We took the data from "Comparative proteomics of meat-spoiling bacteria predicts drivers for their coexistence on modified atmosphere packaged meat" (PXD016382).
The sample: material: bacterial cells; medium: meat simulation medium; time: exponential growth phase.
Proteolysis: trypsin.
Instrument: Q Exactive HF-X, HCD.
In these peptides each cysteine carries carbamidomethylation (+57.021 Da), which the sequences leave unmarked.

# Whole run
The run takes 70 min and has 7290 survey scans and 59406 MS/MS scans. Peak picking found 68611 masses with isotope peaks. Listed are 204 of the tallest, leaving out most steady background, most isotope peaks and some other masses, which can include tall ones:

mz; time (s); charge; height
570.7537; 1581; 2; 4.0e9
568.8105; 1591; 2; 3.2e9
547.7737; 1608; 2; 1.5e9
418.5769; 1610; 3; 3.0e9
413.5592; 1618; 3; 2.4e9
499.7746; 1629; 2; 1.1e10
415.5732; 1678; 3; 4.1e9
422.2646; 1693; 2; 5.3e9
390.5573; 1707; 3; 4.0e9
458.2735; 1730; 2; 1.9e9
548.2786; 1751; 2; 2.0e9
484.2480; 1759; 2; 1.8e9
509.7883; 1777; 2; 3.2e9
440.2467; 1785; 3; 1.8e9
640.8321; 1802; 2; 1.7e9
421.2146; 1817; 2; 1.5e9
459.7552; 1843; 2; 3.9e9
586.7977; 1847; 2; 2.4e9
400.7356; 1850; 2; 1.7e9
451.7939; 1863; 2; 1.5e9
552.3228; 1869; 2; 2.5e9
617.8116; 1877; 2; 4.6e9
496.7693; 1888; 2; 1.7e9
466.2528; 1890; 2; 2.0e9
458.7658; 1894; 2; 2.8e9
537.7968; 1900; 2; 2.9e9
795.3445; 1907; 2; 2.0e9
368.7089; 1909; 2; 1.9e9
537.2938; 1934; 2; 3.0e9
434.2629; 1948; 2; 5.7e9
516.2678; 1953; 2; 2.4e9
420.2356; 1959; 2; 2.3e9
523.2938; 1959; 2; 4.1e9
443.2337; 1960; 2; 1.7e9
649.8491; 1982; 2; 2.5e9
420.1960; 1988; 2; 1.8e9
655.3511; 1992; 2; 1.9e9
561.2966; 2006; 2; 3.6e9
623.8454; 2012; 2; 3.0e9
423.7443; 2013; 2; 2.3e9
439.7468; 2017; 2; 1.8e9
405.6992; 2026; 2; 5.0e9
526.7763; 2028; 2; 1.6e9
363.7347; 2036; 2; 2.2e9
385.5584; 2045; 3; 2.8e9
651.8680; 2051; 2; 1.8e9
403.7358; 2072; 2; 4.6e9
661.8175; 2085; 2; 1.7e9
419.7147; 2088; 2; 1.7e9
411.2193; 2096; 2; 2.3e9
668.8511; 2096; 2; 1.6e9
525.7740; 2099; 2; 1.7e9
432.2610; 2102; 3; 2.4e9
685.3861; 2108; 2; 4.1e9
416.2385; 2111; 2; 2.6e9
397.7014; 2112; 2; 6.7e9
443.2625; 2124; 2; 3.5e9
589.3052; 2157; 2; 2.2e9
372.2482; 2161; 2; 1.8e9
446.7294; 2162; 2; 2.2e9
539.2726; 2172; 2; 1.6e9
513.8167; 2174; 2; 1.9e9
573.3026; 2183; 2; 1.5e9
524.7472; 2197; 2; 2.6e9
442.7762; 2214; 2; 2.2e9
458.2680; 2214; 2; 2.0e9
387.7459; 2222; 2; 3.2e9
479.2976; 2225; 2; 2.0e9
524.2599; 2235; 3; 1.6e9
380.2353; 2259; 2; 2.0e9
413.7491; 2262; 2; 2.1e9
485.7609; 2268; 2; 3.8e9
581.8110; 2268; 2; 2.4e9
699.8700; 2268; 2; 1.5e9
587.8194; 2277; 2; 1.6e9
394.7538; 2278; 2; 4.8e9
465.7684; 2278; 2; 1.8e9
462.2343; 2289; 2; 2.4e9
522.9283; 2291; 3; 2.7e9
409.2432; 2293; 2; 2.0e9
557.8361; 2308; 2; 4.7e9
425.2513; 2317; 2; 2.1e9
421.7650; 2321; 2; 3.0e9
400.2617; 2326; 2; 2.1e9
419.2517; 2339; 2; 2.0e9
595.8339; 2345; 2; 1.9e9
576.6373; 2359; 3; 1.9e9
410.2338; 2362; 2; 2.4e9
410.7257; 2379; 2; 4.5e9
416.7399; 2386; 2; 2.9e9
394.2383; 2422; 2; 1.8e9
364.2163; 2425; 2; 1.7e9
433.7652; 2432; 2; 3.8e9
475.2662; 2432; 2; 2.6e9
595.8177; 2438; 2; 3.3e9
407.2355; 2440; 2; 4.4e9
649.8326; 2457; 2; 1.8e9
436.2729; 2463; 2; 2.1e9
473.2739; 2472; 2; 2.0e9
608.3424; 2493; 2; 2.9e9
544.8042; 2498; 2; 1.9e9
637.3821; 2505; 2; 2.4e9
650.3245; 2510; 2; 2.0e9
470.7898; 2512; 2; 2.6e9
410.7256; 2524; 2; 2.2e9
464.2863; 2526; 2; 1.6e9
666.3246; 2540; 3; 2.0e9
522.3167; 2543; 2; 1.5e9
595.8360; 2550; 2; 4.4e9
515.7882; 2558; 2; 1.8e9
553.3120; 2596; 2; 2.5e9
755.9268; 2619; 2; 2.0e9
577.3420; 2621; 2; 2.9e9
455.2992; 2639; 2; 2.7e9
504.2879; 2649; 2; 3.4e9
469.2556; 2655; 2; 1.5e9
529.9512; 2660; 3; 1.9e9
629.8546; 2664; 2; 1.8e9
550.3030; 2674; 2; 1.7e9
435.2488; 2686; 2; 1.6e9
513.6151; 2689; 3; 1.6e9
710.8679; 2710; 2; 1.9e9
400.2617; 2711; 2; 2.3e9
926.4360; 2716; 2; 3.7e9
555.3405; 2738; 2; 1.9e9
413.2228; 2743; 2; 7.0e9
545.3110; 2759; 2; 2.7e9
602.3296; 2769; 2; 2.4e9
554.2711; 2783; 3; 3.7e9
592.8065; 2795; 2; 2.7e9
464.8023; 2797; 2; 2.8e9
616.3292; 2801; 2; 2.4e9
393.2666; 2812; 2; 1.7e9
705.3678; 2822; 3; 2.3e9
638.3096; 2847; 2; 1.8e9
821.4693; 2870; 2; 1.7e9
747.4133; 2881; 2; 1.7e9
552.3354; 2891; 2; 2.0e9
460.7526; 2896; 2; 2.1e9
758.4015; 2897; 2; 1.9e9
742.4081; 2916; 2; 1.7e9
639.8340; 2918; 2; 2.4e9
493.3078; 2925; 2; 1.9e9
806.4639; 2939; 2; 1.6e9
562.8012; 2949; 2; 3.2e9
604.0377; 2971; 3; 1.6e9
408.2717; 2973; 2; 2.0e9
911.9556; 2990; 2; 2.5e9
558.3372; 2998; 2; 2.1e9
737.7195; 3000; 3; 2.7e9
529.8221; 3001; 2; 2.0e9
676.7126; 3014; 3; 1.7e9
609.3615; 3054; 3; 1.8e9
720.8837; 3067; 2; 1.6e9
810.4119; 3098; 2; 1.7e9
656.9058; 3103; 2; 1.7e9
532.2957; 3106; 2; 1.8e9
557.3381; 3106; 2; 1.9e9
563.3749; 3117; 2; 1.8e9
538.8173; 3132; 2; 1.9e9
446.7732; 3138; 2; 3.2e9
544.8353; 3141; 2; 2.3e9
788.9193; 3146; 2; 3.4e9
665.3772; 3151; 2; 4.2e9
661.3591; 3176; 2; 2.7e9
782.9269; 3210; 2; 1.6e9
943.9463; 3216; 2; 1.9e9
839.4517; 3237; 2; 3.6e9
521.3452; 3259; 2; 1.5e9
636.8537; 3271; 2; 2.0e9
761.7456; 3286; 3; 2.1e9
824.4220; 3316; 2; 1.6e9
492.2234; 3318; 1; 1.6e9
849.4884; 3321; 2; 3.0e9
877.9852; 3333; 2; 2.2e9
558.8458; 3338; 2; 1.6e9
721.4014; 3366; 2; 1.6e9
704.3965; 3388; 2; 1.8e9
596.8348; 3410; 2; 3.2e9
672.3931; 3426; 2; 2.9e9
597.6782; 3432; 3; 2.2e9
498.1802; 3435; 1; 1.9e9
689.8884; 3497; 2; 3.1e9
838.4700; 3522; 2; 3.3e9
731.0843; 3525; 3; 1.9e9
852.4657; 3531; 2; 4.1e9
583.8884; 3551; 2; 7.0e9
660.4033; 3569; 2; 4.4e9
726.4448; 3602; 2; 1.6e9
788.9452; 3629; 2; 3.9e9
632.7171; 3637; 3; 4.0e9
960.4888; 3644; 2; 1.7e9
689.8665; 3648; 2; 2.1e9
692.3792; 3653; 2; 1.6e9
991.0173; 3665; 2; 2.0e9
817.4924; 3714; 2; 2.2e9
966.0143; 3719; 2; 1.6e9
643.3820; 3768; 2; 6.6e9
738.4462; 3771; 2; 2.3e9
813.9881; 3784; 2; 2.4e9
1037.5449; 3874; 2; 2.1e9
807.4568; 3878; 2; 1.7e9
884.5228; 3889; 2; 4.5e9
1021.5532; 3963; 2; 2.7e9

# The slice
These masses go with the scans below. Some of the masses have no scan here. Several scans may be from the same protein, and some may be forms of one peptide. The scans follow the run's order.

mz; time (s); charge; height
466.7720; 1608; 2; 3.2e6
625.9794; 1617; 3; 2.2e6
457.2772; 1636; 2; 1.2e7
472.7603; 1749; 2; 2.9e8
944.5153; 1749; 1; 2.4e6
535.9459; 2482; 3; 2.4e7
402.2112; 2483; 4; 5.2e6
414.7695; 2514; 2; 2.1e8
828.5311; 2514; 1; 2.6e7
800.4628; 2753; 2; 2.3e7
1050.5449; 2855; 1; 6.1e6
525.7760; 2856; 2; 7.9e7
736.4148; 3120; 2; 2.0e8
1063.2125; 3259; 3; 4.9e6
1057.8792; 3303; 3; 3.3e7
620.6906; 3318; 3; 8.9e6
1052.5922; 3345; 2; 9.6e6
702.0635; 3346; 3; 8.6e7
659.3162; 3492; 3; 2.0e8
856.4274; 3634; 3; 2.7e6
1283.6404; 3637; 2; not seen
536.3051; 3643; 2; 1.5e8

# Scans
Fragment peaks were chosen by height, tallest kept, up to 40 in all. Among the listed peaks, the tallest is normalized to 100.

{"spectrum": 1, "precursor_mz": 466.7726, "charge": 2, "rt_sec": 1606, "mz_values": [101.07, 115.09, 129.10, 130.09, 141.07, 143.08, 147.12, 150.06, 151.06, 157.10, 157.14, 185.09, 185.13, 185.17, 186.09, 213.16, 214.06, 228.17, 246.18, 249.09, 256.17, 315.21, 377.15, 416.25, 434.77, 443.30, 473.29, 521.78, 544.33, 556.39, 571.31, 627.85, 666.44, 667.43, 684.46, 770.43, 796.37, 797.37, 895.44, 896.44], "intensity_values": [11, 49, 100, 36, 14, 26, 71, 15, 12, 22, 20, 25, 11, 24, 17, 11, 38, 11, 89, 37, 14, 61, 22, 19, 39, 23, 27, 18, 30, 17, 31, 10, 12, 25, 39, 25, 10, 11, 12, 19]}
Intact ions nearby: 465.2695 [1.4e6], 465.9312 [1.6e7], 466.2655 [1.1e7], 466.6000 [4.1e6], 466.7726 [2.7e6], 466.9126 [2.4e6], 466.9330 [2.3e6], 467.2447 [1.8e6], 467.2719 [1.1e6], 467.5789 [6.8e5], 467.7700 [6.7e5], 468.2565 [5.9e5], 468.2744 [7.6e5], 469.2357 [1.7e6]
Putative peptide: TM(+15.99)QIKPAK - very strong, 99%
Fragment matches: imm Q (101.07) | y1-H2O (129.10) | y1-NH3 (130.09) | y1 (147.12) | b2-CH4SO (185.09) | b2 (249.09) | y3 (315.21) | b3 (377.15) | y7(2+) (416.25) | parent-CH4SO(2+) (434.77) | y4 (443.30) | y5 (556.39) | y6-NH3 (667.43) | y6 (684.46)

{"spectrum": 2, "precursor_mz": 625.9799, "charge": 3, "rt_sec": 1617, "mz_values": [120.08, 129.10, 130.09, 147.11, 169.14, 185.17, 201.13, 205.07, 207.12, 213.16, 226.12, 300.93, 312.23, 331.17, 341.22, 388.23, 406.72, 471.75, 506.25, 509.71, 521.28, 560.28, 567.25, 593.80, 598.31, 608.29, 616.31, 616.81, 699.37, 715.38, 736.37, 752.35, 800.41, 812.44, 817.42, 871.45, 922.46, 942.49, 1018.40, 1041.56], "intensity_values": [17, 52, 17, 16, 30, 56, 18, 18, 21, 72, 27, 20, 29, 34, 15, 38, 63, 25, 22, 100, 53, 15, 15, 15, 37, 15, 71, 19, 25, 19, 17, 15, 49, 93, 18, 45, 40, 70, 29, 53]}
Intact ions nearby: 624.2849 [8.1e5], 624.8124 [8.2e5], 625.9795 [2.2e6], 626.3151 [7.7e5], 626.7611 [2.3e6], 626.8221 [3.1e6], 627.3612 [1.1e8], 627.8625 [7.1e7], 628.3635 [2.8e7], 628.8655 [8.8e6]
Putative peptide: GTEEKTSETTPVNETPR - strong, 90%
Fragment matches: y7(2+) (406.72) | y5 (616.31) | y6 (715.38) | b14(2+) (752.35) | y7 (812.44)

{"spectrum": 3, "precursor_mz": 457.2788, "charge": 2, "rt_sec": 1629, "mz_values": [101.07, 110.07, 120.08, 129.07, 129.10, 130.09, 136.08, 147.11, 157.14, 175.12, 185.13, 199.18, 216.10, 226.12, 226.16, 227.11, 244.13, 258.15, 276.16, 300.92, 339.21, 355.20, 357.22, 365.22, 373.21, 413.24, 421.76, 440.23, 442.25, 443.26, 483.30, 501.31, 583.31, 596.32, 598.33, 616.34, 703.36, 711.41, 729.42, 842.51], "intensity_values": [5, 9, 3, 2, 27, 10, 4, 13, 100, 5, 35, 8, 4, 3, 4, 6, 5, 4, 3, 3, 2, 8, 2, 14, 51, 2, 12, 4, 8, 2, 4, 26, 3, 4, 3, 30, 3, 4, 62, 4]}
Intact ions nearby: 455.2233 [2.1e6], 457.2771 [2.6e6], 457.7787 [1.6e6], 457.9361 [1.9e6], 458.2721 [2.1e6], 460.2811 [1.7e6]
Putative peptide: ALLDKPEK - very strong, 99%
Fragment matches: y1-H2O (129.10) | y1-NH3 (130.09) | y1 (147.11) | a2 (157.14) | b2 (185.13) | KP internal (226.16) | PE internal (227.11) | DK internal (244.13) | y2-H2O (258.15) | y2 (276.16) | y3-H2O (355.20) | LDK internal (357.22) | y6(2+) (365.22) | y3 (373.21) | b4 (413.24) | y7(2+) (421.76) | y4-H2O (483.30) | y4 (501.31) | y5-H2O (598.33) | y5 (616.34) | y6-H2O (711.41) | y6 (729.42) | y7 (842.51)

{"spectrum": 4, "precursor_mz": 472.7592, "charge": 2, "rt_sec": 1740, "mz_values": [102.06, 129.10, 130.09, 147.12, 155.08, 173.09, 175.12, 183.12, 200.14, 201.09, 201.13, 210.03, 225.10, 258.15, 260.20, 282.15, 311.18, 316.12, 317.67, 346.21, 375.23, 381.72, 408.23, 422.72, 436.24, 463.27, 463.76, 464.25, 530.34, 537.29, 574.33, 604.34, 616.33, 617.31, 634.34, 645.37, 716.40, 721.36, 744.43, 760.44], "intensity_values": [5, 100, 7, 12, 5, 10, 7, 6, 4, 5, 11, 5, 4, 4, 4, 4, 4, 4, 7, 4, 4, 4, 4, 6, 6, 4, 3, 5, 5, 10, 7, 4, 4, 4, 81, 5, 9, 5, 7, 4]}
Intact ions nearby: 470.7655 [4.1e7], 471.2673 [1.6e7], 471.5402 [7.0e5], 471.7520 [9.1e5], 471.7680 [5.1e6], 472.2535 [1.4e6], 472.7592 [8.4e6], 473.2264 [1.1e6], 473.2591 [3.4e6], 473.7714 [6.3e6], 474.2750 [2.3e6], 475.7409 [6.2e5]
Putative peptide: (-17.03)-QAKPTFNR - very strong, 99%
Fragment matches: a2 (155.08) | y1 (175.12) | b3 (311.18) | y5(2+) (317.67) | y6(2+) (381.72) | b4 (408.23) | y3 (436.24) | parent-H2O(2+) (463.76) | y4 (537.29) | y5-H2O (616.33) | y5-NH3 (617.31) | y5 (634.34) | y6-H2O (744.43)

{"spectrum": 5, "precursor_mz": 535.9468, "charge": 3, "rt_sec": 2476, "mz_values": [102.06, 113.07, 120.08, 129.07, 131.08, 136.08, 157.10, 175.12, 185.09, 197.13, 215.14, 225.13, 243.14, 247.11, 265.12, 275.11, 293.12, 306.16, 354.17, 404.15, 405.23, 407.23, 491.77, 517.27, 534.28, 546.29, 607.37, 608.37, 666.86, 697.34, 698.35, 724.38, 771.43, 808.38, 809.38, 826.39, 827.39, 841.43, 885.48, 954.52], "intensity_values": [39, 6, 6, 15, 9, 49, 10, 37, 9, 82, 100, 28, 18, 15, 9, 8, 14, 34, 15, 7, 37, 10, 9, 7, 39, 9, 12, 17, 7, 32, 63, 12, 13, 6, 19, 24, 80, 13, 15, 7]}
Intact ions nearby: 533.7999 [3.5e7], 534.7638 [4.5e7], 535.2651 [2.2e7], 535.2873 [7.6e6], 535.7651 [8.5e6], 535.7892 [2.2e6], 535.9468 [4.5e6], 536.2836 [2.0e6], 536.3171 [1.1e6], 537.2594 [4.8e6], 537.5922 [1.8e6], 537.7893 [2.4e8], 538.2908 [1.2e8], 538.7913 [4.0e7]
Putative peptide: GTDGLAHISELAHER - strong, 90%
Fragment matches: imm E (102.06) | a2 (131.08) | y1 (175.12) | y9(2+) (546.29) | y12(2+) (666.86) | y13(2+) (724.38) | y7 (841.43) | y8 (954.52)

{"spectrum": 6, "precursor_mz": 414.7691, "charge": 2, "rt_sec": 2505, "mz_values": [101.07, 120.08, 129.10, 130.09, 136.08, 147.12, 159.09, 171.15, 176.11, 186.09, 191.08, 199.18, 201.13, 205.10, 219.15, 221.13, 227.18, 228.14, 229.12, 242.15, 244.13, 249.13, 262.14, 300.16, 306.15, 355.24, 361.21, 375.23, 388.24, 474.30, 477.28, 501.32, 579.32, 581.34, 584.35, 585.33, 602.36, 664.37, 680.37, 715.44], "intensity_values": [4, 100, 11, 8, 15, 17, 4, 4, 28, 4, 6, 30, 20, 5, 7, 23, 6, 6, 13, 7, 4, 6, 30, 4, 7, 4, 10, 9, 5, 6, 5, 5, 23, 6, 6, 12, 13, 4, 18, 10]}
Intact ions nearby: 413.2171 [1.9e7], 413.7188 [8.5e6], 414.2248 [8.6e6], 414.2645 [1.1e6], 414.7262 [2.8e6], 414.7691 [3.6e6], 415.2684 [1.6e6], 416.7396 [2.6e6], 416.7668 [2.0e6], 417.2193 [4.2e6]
Putative peptide: LLQIVDK - very strong, 99%
Fragment matches: imm Q (101.07) | y1-H2O (129.10) | y1-NH3 (130.09) | y1 (147.12) | a2 (199.18) | b2 (227.18) | y2-H2O (244.13) | y2 (262.14) | b3 (355.24) | y3 (361.21) | y4 (474.30) | y5-H2O (584.35) | y5-NH3 (585.33) | y5 (602.36) | y6 (715.44)

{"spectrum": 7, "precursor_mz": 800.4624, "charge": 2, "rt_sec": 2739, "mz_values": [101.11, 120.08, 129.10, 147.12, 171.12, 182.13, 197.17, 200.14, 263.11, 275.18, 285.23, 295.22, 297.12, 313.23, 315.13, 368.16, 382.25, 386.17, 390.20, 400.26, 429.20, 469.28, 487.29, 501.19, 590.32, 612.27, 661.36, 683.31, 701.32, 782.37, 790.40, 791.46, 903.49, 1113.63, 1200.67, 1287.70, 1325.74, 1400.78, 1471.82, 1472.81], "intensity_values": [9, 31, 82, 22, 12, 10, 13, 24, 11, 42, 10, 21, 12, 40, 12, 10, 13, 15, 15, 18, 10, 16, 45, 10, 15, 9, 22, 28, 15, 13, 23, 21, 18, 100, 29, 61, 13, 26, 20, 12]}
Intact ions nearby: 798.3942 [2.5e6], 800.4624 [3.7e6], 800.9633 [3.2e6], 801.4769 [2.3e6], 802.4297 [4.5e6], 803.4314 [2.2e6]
Putative peptide: KAISSPLLEASIDGAK - very strong, 99%
Fragment matches: a1 (101.11) | y1-H2O (129.10) | y1 (147.12) | b2-H2O (182.13) | b2 (200.14) | y3 (275.18) | a3 (285.23) | b3-H2O (295.22) | b3 (313.23) | b4-H2O (382.25) | y4 (390.20) | b4 (400.26) | b5-H2O (469.28) | b5 (487.29) | y6 (590.32) | y7 (661.36) | y8 (790.40) | parent-H2O(2+) (791.46) | y9 (903.49) | y11 (1113.63) | y12 (1200.67) | y13 (1287.70) | b13 (1325.74) | y14 (1400.78) | y15 (1471.82)

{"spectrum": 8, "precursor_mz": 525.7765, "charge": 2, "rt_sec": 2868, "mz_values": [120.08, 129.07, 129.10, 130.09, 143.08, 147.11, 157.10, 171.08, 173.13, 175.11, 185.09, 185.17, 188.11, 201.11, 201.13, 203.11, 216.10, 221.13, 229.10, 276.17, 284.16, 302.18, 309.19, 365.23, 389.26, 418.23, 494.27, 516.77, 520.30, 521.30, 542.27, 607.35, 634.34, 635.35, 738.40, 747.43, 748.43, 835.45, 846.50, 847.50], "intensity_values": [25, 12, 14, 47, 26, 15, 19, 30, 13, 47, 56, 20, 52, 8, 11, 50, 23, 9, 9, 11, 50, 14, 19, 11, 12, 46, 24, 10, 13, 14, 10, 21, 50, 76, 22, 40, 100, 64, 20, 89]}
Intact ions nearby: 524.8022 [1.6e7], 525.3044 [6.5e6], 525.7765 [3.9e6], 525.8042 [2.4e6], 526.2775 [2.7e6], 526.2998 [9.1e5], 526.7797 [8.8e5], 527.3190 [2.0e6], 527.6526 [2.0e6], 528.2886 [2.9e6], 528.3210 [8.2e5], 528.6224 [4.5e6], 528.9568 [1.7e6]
Putative peptide: NTPMLEAFK - very strong, 99%
Fragment matches: imm F (120.08) | y1-H2O (129.10) | y1-NH3 (130.09) | y1 (147.11) | a2 (188.11) | b2 (216.10) | y3 (365.23) | y7(2+) (418.23) | y4 (494.27) | parent-H2O(2+) (516.77) | PMLEA internal (542.27) | y5 (607.35) | y6 (738.40) | y7 (835.45)
Apparently also in the isolation window: TTVINMITR [z=2] - b2 (203.11) | y2 (276.17) | b3 (302.18) | y3 (389.26) | y4 (520.30) | y5 (634.34) | y6 (747.43) | y7 (846.50)

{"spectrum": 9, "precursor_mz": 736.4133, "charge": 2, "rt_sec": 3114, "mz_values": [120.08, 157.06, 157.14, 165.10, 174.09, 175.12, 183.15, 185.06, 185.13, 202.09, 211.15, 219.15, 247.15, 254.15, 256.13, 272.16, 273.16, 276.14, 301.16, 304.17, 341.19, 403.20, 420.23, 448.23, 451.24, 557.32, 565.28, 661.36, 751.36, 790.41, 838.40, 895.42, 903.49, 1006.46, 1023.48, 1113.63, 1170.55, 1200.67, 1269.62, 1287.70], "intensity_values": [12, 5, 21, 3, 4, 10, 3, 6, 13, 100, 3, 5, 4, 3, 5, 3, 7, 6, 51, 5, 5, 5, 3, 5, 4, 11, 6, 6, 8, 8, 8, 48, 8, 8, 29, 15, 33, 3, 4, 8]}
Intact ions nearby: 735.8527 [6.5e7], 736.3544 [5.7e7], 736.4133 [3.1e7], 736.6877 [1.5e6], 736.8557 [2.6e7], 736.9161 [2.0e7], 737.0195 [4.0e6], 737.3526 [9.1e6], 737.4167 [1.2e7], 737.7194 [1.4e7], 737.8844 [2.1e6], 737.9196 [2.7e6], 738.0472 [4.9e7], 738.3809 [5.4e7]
Compared with scan 7, the neutral mass is about 128.10 Da lighter. Shared peaks include that scan's y7, y8, y9, y11, y12 and y13. Moved by the same mass: scan 7's b3 to 185.13 (b2 here), b4 to 272.16 (b3 here).
Putative peptide: AISSPLLEASIDGAK - strong, 90%
Fragment matches: a2 (157.14) | b2 (185.13) | b3-H2O (254.15) | b3 (272.16) | b4-H2O (341.19) | y11(2+) (557.32) | y7 (661.36) | y8 (790.41) | y9 (903.49) | y11 (1113.63) | y12 (1200.67) | y13 (1287.70)
Apparently also in the isolation window: SNVFQGSWNFER [z=2] - y1 (175.12) | b2 (202.09) | b3 (301.16) | y2 (304.17) | b4 (448.23) | y3 (451.24) | y4 (565.28) | y5 (751.36) | y6 (838.40) | y7 (895.42) | y8 (1023.48) | y9 (1170.55) | y10 (1269.62)

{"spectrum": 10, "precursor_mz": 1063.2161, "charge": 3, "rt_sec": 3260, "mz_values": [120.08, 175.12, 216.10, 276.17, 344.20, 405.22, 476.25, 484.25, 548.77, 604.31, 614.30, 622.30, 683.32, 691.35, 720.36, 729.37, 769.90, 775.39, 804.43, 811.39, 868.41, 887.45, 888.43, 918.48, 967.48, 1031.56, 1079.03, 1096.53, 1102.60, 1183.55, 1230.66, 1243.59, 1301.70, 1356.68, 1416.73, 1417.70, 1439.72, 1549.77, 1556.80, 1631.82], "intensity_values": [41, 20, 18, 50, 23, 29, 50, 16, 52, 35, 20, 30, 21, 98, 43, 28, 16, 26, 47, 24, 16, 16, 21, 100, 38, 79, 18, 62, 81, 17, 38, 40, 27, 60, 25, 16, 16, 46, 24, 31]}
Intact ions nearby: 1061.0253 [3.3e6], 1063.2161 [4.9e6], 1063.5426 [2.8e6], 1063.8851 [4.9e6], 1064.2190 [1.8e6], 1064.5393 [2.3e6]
Putative peptide: M(+15.99)IEHGVQGVEFITVNTDAQALNLSQAETR - strong, 90%
Fragment matches: imm F (120.08) | y1 (175.12) | NT internal (216.10) | y2 (276.17) | y3 (405.22) | y4 (476.25) | b9(2+) (484.25) | b10(2+) (548.77) | y5 (604.31) | b11(2+) (622.30) | b6 (683.32) | y6 (691.35) | b13-H2O(2+) (720.36) | b13(2+) (729.37) | b14-H2O(2+) (769.90) | y7 (804.43) | b7 (811.39) | b8 (868.41) | y8 (918.48) | b9 (967.48) | y9 (1031.56) | b20(2+) (1079.03) | b10 (1096.53) | y10 (1102.60) | y11 (1230.66) | b11 (1243.59) | y12 (1301.70) | b12 (1356.68) | y13 (1416.73) | b13-H2O (1439.72) | b14 (1556.80) | y15 (1631.82)

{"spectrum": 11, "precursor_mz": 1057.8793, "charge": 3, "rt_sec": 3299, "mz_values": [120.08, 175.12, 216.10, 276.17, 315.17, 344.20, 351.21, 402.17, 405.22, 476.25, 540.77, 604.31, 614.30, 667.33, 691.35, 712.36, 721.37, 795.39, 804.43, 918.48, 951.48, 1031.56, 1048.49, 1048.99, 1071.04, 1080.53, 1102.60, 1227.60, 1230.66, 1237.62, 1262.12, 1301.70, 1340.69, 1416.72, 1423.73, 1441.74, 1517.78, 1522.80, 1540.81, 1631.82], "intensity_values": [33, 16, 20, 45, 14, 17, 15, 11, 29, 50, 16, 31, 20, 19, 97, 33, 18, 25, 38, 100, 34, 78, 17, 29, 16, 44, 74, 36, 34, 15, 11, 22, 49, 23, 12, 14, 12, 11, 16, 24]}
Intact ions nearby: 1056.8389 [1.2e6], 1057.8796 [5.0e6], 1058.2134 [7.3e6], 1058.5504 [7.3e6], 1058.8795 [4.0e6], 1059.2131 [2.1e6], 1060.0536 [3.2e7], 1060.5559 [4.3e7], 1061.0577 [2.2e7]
Against scan 10, this peptide measures about 16.01 Da lighter. Shared peaks include that scan's y7, y8, y9, y10, y11, y12, y13 and y15. Moved by the same mass, divided by the ion's charge: scan 10's b7 to 795.39, b9 to 951.48, b10 to 1080.53, b10(2+) to 540.77, b11 to 1227.60.
Putative peptide: MIEHGVQGVEFITVNTDAQALNLSQAETR - very strong, 99%
Fragment matches: imm F (120.08) | y1 (175.12) | NT internal (216.10) | y2 (276.17) | TVN internal (315.17) | NTDA internal (402.17) | y3 (405.22) | y4 (476.25) | b10(2+) (540.77) | y5 (604.31) | b11(2+) (614.30) | b6 (667.33) | y6 (691.35) | b13-H2O(2+) (712.36) | b13(2+) (721.37) | b7 (795.39) | y7 (804.43) | y8 (918.48) | b9 (951.48) | y9 (1031.56) | b20(2+) (1071.04) | b10 (1080.53) | y10 (1102.60) | b11 (1227.60) | y11 (1230.66) | y12 (1301.70) | b12 (1340.69) | y13 (1416.72) | b13-H2O (1423.73) | b13 (1441.74) | y14 (1517.78) | b14-H2O (1522.80) | b14 (1540.81) | y15 (1631.82)

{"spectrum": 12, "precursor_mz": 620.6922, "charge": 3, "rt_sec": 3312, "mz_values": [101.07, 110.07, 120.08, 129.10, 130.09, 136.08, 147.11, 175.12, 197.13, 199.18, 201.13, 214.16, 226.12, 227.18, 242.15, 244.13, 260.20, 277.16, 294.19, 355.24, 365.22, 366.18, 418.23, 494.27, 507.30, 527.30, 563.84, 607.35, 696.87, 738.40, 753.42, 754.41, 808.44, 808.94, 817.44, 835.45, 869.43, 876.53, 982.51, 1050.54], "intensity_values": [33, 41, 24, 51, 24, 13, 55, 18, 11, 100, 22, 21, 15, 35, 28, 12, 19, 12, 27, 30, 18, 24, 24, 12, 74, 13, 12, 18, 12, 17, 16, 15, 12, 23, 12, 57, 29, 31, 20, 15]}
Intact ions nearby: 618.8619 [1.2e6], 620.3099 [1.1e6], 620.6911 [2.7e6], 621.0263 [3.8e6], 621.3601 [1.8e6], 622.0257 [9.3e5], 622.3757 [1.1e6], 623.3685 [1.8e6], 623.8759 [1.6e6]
Compared with scan 8, this peptide measures about 809.52 Da heavier. Recurring here: scan 8's y1, y3, y4, y5, y6, y7 and y7(2+).
Putative peptide: LLQIVDKNTPMLEAFK - very strong, 99%
Fragment matches: imm Q (101.07) | imm F (120.08) | y1-H2O (129.10) | y1-NH3 (130.09) | y1 (147.11) | a2 (199.18) | LQ-CO internal (214.16) | b2 (227.18) | LQ internal (242.15) | DK internal (244.13) | y2-NH3 (277.16) | y2 (294.19) | b3 (355.24) | y3 (365.22) | y7(2+) (418.23) | y4 (494.27) | y5 (607.35) | y12(2+) (696.87) | y6 (738.40) | y13(2+) (753.42) | y14-H2O(2+) (808.44) | y14-NH3(2+) (808.94) | y14(2+) (817.44) | y7 (835.45) | y9 (1050.54)

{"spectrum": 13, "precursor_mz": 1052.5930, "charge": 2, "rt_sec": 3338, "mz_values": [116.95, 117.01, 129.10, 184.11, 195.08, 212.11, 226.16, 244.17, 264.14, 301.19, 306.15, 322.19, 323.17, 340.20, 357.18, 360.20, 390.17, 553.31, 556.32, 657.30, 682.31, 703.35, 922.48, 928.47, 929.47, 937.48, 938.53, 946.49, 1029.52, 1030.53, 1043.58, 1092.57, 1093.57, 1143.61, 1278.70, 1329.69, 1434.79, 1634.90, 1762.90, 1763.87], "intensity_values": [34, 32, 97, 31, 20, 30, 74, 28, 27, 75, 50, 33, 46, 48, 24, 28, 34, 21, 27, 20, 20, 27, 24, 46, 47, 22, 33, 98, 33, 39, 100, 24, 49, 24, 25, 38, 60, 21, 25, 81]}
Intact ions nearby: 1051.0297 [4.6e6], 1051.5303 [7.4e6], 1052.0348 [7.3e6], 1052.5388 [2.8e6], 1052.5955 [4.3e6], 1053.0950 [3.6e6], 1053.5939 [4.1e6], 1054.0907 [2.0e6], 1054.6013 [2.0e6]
Putative peptide: EVGALTVGVVTRPFTFEGPK - strong, 90%
Fragment matches: y1-H2O (129.10) | y2-H2O (226.16) | y2 (244.17) | y3 (301.19) | b4 (357.18) | b6-H2O (553.31) | y8 (922.48) | y18(2+) (938.53) | parent-H2O(2+) (1043.58) | y11 (1278.70) | y13 (1434.79) | y15 (1634.90)

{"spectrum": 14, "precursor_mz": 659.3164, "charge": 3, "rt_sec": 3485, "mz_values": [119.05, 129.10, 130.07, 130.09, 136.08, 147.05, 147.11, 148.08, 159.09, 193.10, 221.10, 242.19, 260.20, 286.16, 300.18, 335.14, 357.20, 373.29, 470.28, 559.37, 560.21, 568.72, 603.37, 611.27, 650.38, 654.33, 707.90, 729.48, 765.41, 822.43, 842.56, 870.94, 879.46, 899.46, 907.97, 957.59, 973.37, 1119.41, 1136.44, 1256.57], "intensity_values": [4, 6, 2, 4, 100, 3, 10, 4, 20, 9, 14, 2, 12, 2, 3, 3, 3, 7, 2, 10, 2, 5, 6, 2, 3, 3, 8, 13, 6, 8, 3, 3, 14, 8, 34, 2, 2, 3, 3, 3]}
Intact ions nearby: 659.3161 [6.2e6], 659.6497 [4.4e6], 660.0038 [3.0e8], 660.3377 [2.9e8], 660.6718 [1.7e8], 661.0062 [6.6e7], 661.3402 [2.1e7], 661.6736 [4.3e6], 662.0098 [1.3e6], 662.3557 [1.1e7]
Putative peptide: HDFEADSDDLDIPAFLR - weak, 60%
Fragment matches: y5 (603.37)

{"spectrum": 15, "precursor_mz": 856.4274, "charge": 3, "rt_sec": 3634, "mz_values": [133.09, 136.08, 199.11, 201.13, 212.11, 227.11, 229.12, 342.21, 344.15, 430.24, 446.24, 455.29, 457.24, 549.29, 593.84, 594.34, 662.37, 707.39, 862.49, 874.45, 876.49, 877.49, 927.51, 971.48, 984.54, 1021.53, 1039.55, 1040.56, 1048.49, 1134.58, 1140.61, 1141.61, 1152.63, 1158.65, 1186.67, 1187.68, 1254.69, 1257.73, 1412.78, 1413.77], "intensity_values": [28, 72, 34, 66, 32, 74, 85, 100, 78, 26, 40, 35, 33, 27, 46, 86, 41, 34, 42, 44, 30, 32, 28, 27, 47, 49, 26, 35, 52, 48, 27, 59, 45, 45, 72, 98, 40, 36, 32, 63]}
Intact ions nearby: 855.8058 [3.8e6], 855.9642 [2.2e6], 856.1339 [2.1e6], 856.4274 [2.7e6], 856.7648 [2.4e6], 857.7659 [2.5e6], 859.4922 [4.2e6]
Putative peptide: IDIEQDGTVYIASLDQDMINNAK isolated at M+1 - weak, 60%
Fragment matches: imm Y (136.08) | a2 (201.13) | b2 (229.12) | b3 (342.21) | y4 (446.24) | b9 (971.48) | y9 (1048.49)

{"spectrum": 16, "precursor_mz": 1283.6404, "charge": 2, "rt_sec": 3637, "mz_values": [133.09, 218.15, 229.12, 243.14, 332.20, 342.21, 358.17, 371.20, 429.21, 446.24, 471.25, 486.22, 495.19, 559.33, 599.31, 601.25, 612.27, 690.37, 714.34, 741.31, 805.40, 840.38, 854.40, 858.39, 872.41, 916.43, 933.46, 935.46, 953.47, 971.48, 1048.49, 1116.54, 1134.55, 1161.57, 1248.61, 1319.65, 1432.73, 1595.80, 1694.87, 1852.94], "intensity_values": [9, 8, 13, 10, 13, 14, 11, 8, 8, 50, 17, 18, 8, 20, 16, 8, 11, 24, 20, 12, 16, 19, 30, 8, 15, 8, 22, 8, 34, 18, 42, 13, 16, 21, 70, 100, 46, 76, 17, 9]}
Putative peptide: IDIEQDGTVYIASLDQDMINNAK - very strong, 99%
Fragment matches: y2 (218.15) | b2 (229.12) | IE internal (243.14) | y3 (332.20) | b3 (342.21) | DIE internal (358.17) | IEQ internal (371.20) | y4-NH3 (429.21) | y4 (446.24) | b4 (471.25) | DIEQ internal (486.22) | y5 (559.33) | b5 (599.31) | y6 (690.37) | b6 (714.34) | y7 (805.40) | b8-H2O (854.40) | b8 (872.41) | y8-NH3 (916.43) | y8 (933.46) | b9-H2O (953.47) | b9 (971.48) | y9 (1048.49) | b10-H2O (1116.54) | b10 (1134.55) | y10 (1161.57) | y11 (1248.61) | y12 (1319.65) | y13 (1432.73) | y14 (1595.80) | y15 (1694.87) | y17 (1852.94)

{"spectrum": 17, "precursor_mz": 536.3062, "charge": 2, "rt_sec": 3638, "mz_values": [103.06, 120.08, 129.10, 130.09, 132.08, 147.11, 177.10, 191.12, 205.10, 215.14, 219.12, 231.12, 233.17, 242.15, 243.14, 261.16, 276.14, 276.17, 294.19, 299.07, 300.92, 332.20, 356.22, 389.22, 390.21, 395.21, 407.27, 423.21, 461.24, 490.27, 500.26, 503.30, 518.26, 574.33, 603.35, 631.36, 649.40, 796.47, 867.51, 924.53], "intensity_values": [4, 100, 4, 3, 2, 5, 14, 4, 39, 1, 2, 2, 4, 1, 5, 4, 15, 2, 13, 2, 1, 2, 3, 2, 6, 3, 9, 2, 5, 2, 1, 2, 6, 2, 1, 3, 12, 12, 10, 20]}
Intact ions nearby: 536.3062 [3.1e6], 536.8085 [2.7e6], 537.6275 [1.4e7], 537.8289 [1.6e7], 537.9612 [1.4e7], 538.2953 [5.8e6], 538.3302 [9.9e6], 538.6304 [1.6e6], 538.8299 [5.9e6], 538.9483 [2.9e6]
Putative peptide: FGAFIEIFK - very strong, 99%
Fragment matches: imm F (120.08) | y1-H2O (129.10) | y1-NH3 (130.09) | y1 (147.11) | a2 (177.10) | AF-CO internal (191.12) | b2 (205.10) | IE-CO internal (215.14) | AF internal (219.12) | FI-CO internal (233.17) | IE internal (243.14) | FI internal (261.16) | b3 (276.14) | y2-H2O (276.17) | y2 (294.19) | AFI internal (332.20) | IEI internal (356.22) | GAFI internal (389.22) | FIE internal (390.21) | a4 (395.21) | y3 (407.27) | b4 (423.21) | AFIE internal (461.24) | FIEI internal (503.30) | y5 (649.40) | y6 (796.47) | y7 (867.51) | y8 (924.53)

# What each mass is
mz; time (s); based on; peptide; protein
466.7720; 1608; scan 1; TM(+15.99)QIKPAK; pnp
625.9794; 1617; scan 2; GTEEKTSETTPVNETPR; ftsZ
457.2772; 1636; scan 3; ALLDKPEK; pnp
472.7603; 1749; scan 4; (-17.03)-QAKPTFNR; ftsZ
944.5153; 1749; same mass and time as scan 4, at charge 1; (-17.03)-QAKPTFNR; ftsZ
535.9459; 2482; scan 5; GTDGLAHISELAHER; pnp
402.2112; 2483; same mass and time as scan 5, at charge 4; GTDGLAHISELAHER; pnp
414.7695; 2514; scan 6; LLQIVDK; ftsZ
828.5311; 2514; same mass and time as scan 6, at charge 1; LLQIVDK; ftsZ
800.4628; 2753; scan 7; KAISSPLLEASIDGAK; ftsZ
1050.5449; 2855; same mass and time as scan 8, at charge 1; NTPMLEAFK; ftsZ
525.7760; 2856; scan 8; NTPMLEAFK; ftsZ
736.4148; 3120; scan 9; AISSPLLEASIDGAK; ftsZ
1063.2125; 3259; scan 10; M(+15.99)IEHGVQGVEFITVNTDAQALNLSQAETR; ftsZ
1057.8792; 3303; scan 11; MIEHGVQGVEFITVNTDAQALNLSQAETR; ftsZ
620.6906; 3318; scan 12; LLQIVDKNTPMLEAFK; ftsZ
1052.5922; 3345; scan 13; EVGALTVGVVTRPFTFEGPK; ftsZ
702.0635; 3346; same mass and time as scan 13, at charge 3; EVGALTVGVVTRPFTFEGPK; ftsZ
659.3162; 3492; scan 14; HDFEADSDDLDIPAFLR (uncertain); ftsZ, if the peptide is right
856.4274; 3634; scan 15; IDIEQDGTVYIASLDQDMINNAK isolated at M+1 (uncertain); pnp, if the peptide is right
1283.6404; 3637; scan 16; IDIEQDGTVYIASLDQDMINNAK; pnp
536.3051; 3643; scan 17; FGAFIEIFK; pnp

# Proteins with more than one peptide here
- Scans 1, 3, 5, 16 and 17: 5 peptides of Polyribonucleotide nucleotidyltransferase (pnp, A0A1D2KHP7). These scans cover residues 561-568, 591-613, 639-662 and 695-702 of its 703 residues. Scan 15 may belong here too.
- Scans 2, 4, 6, 7, 8, 9, 10, 11, 12 and 13: 9 peptides of Cell division protein FtsZ (ftsZ, A0A1D2K4K9). These scans cover residues 30-58, 123-142, 169-184, 243-258, 323-330 and 337-353 of its 376 residues. Scan 14 may belong here too.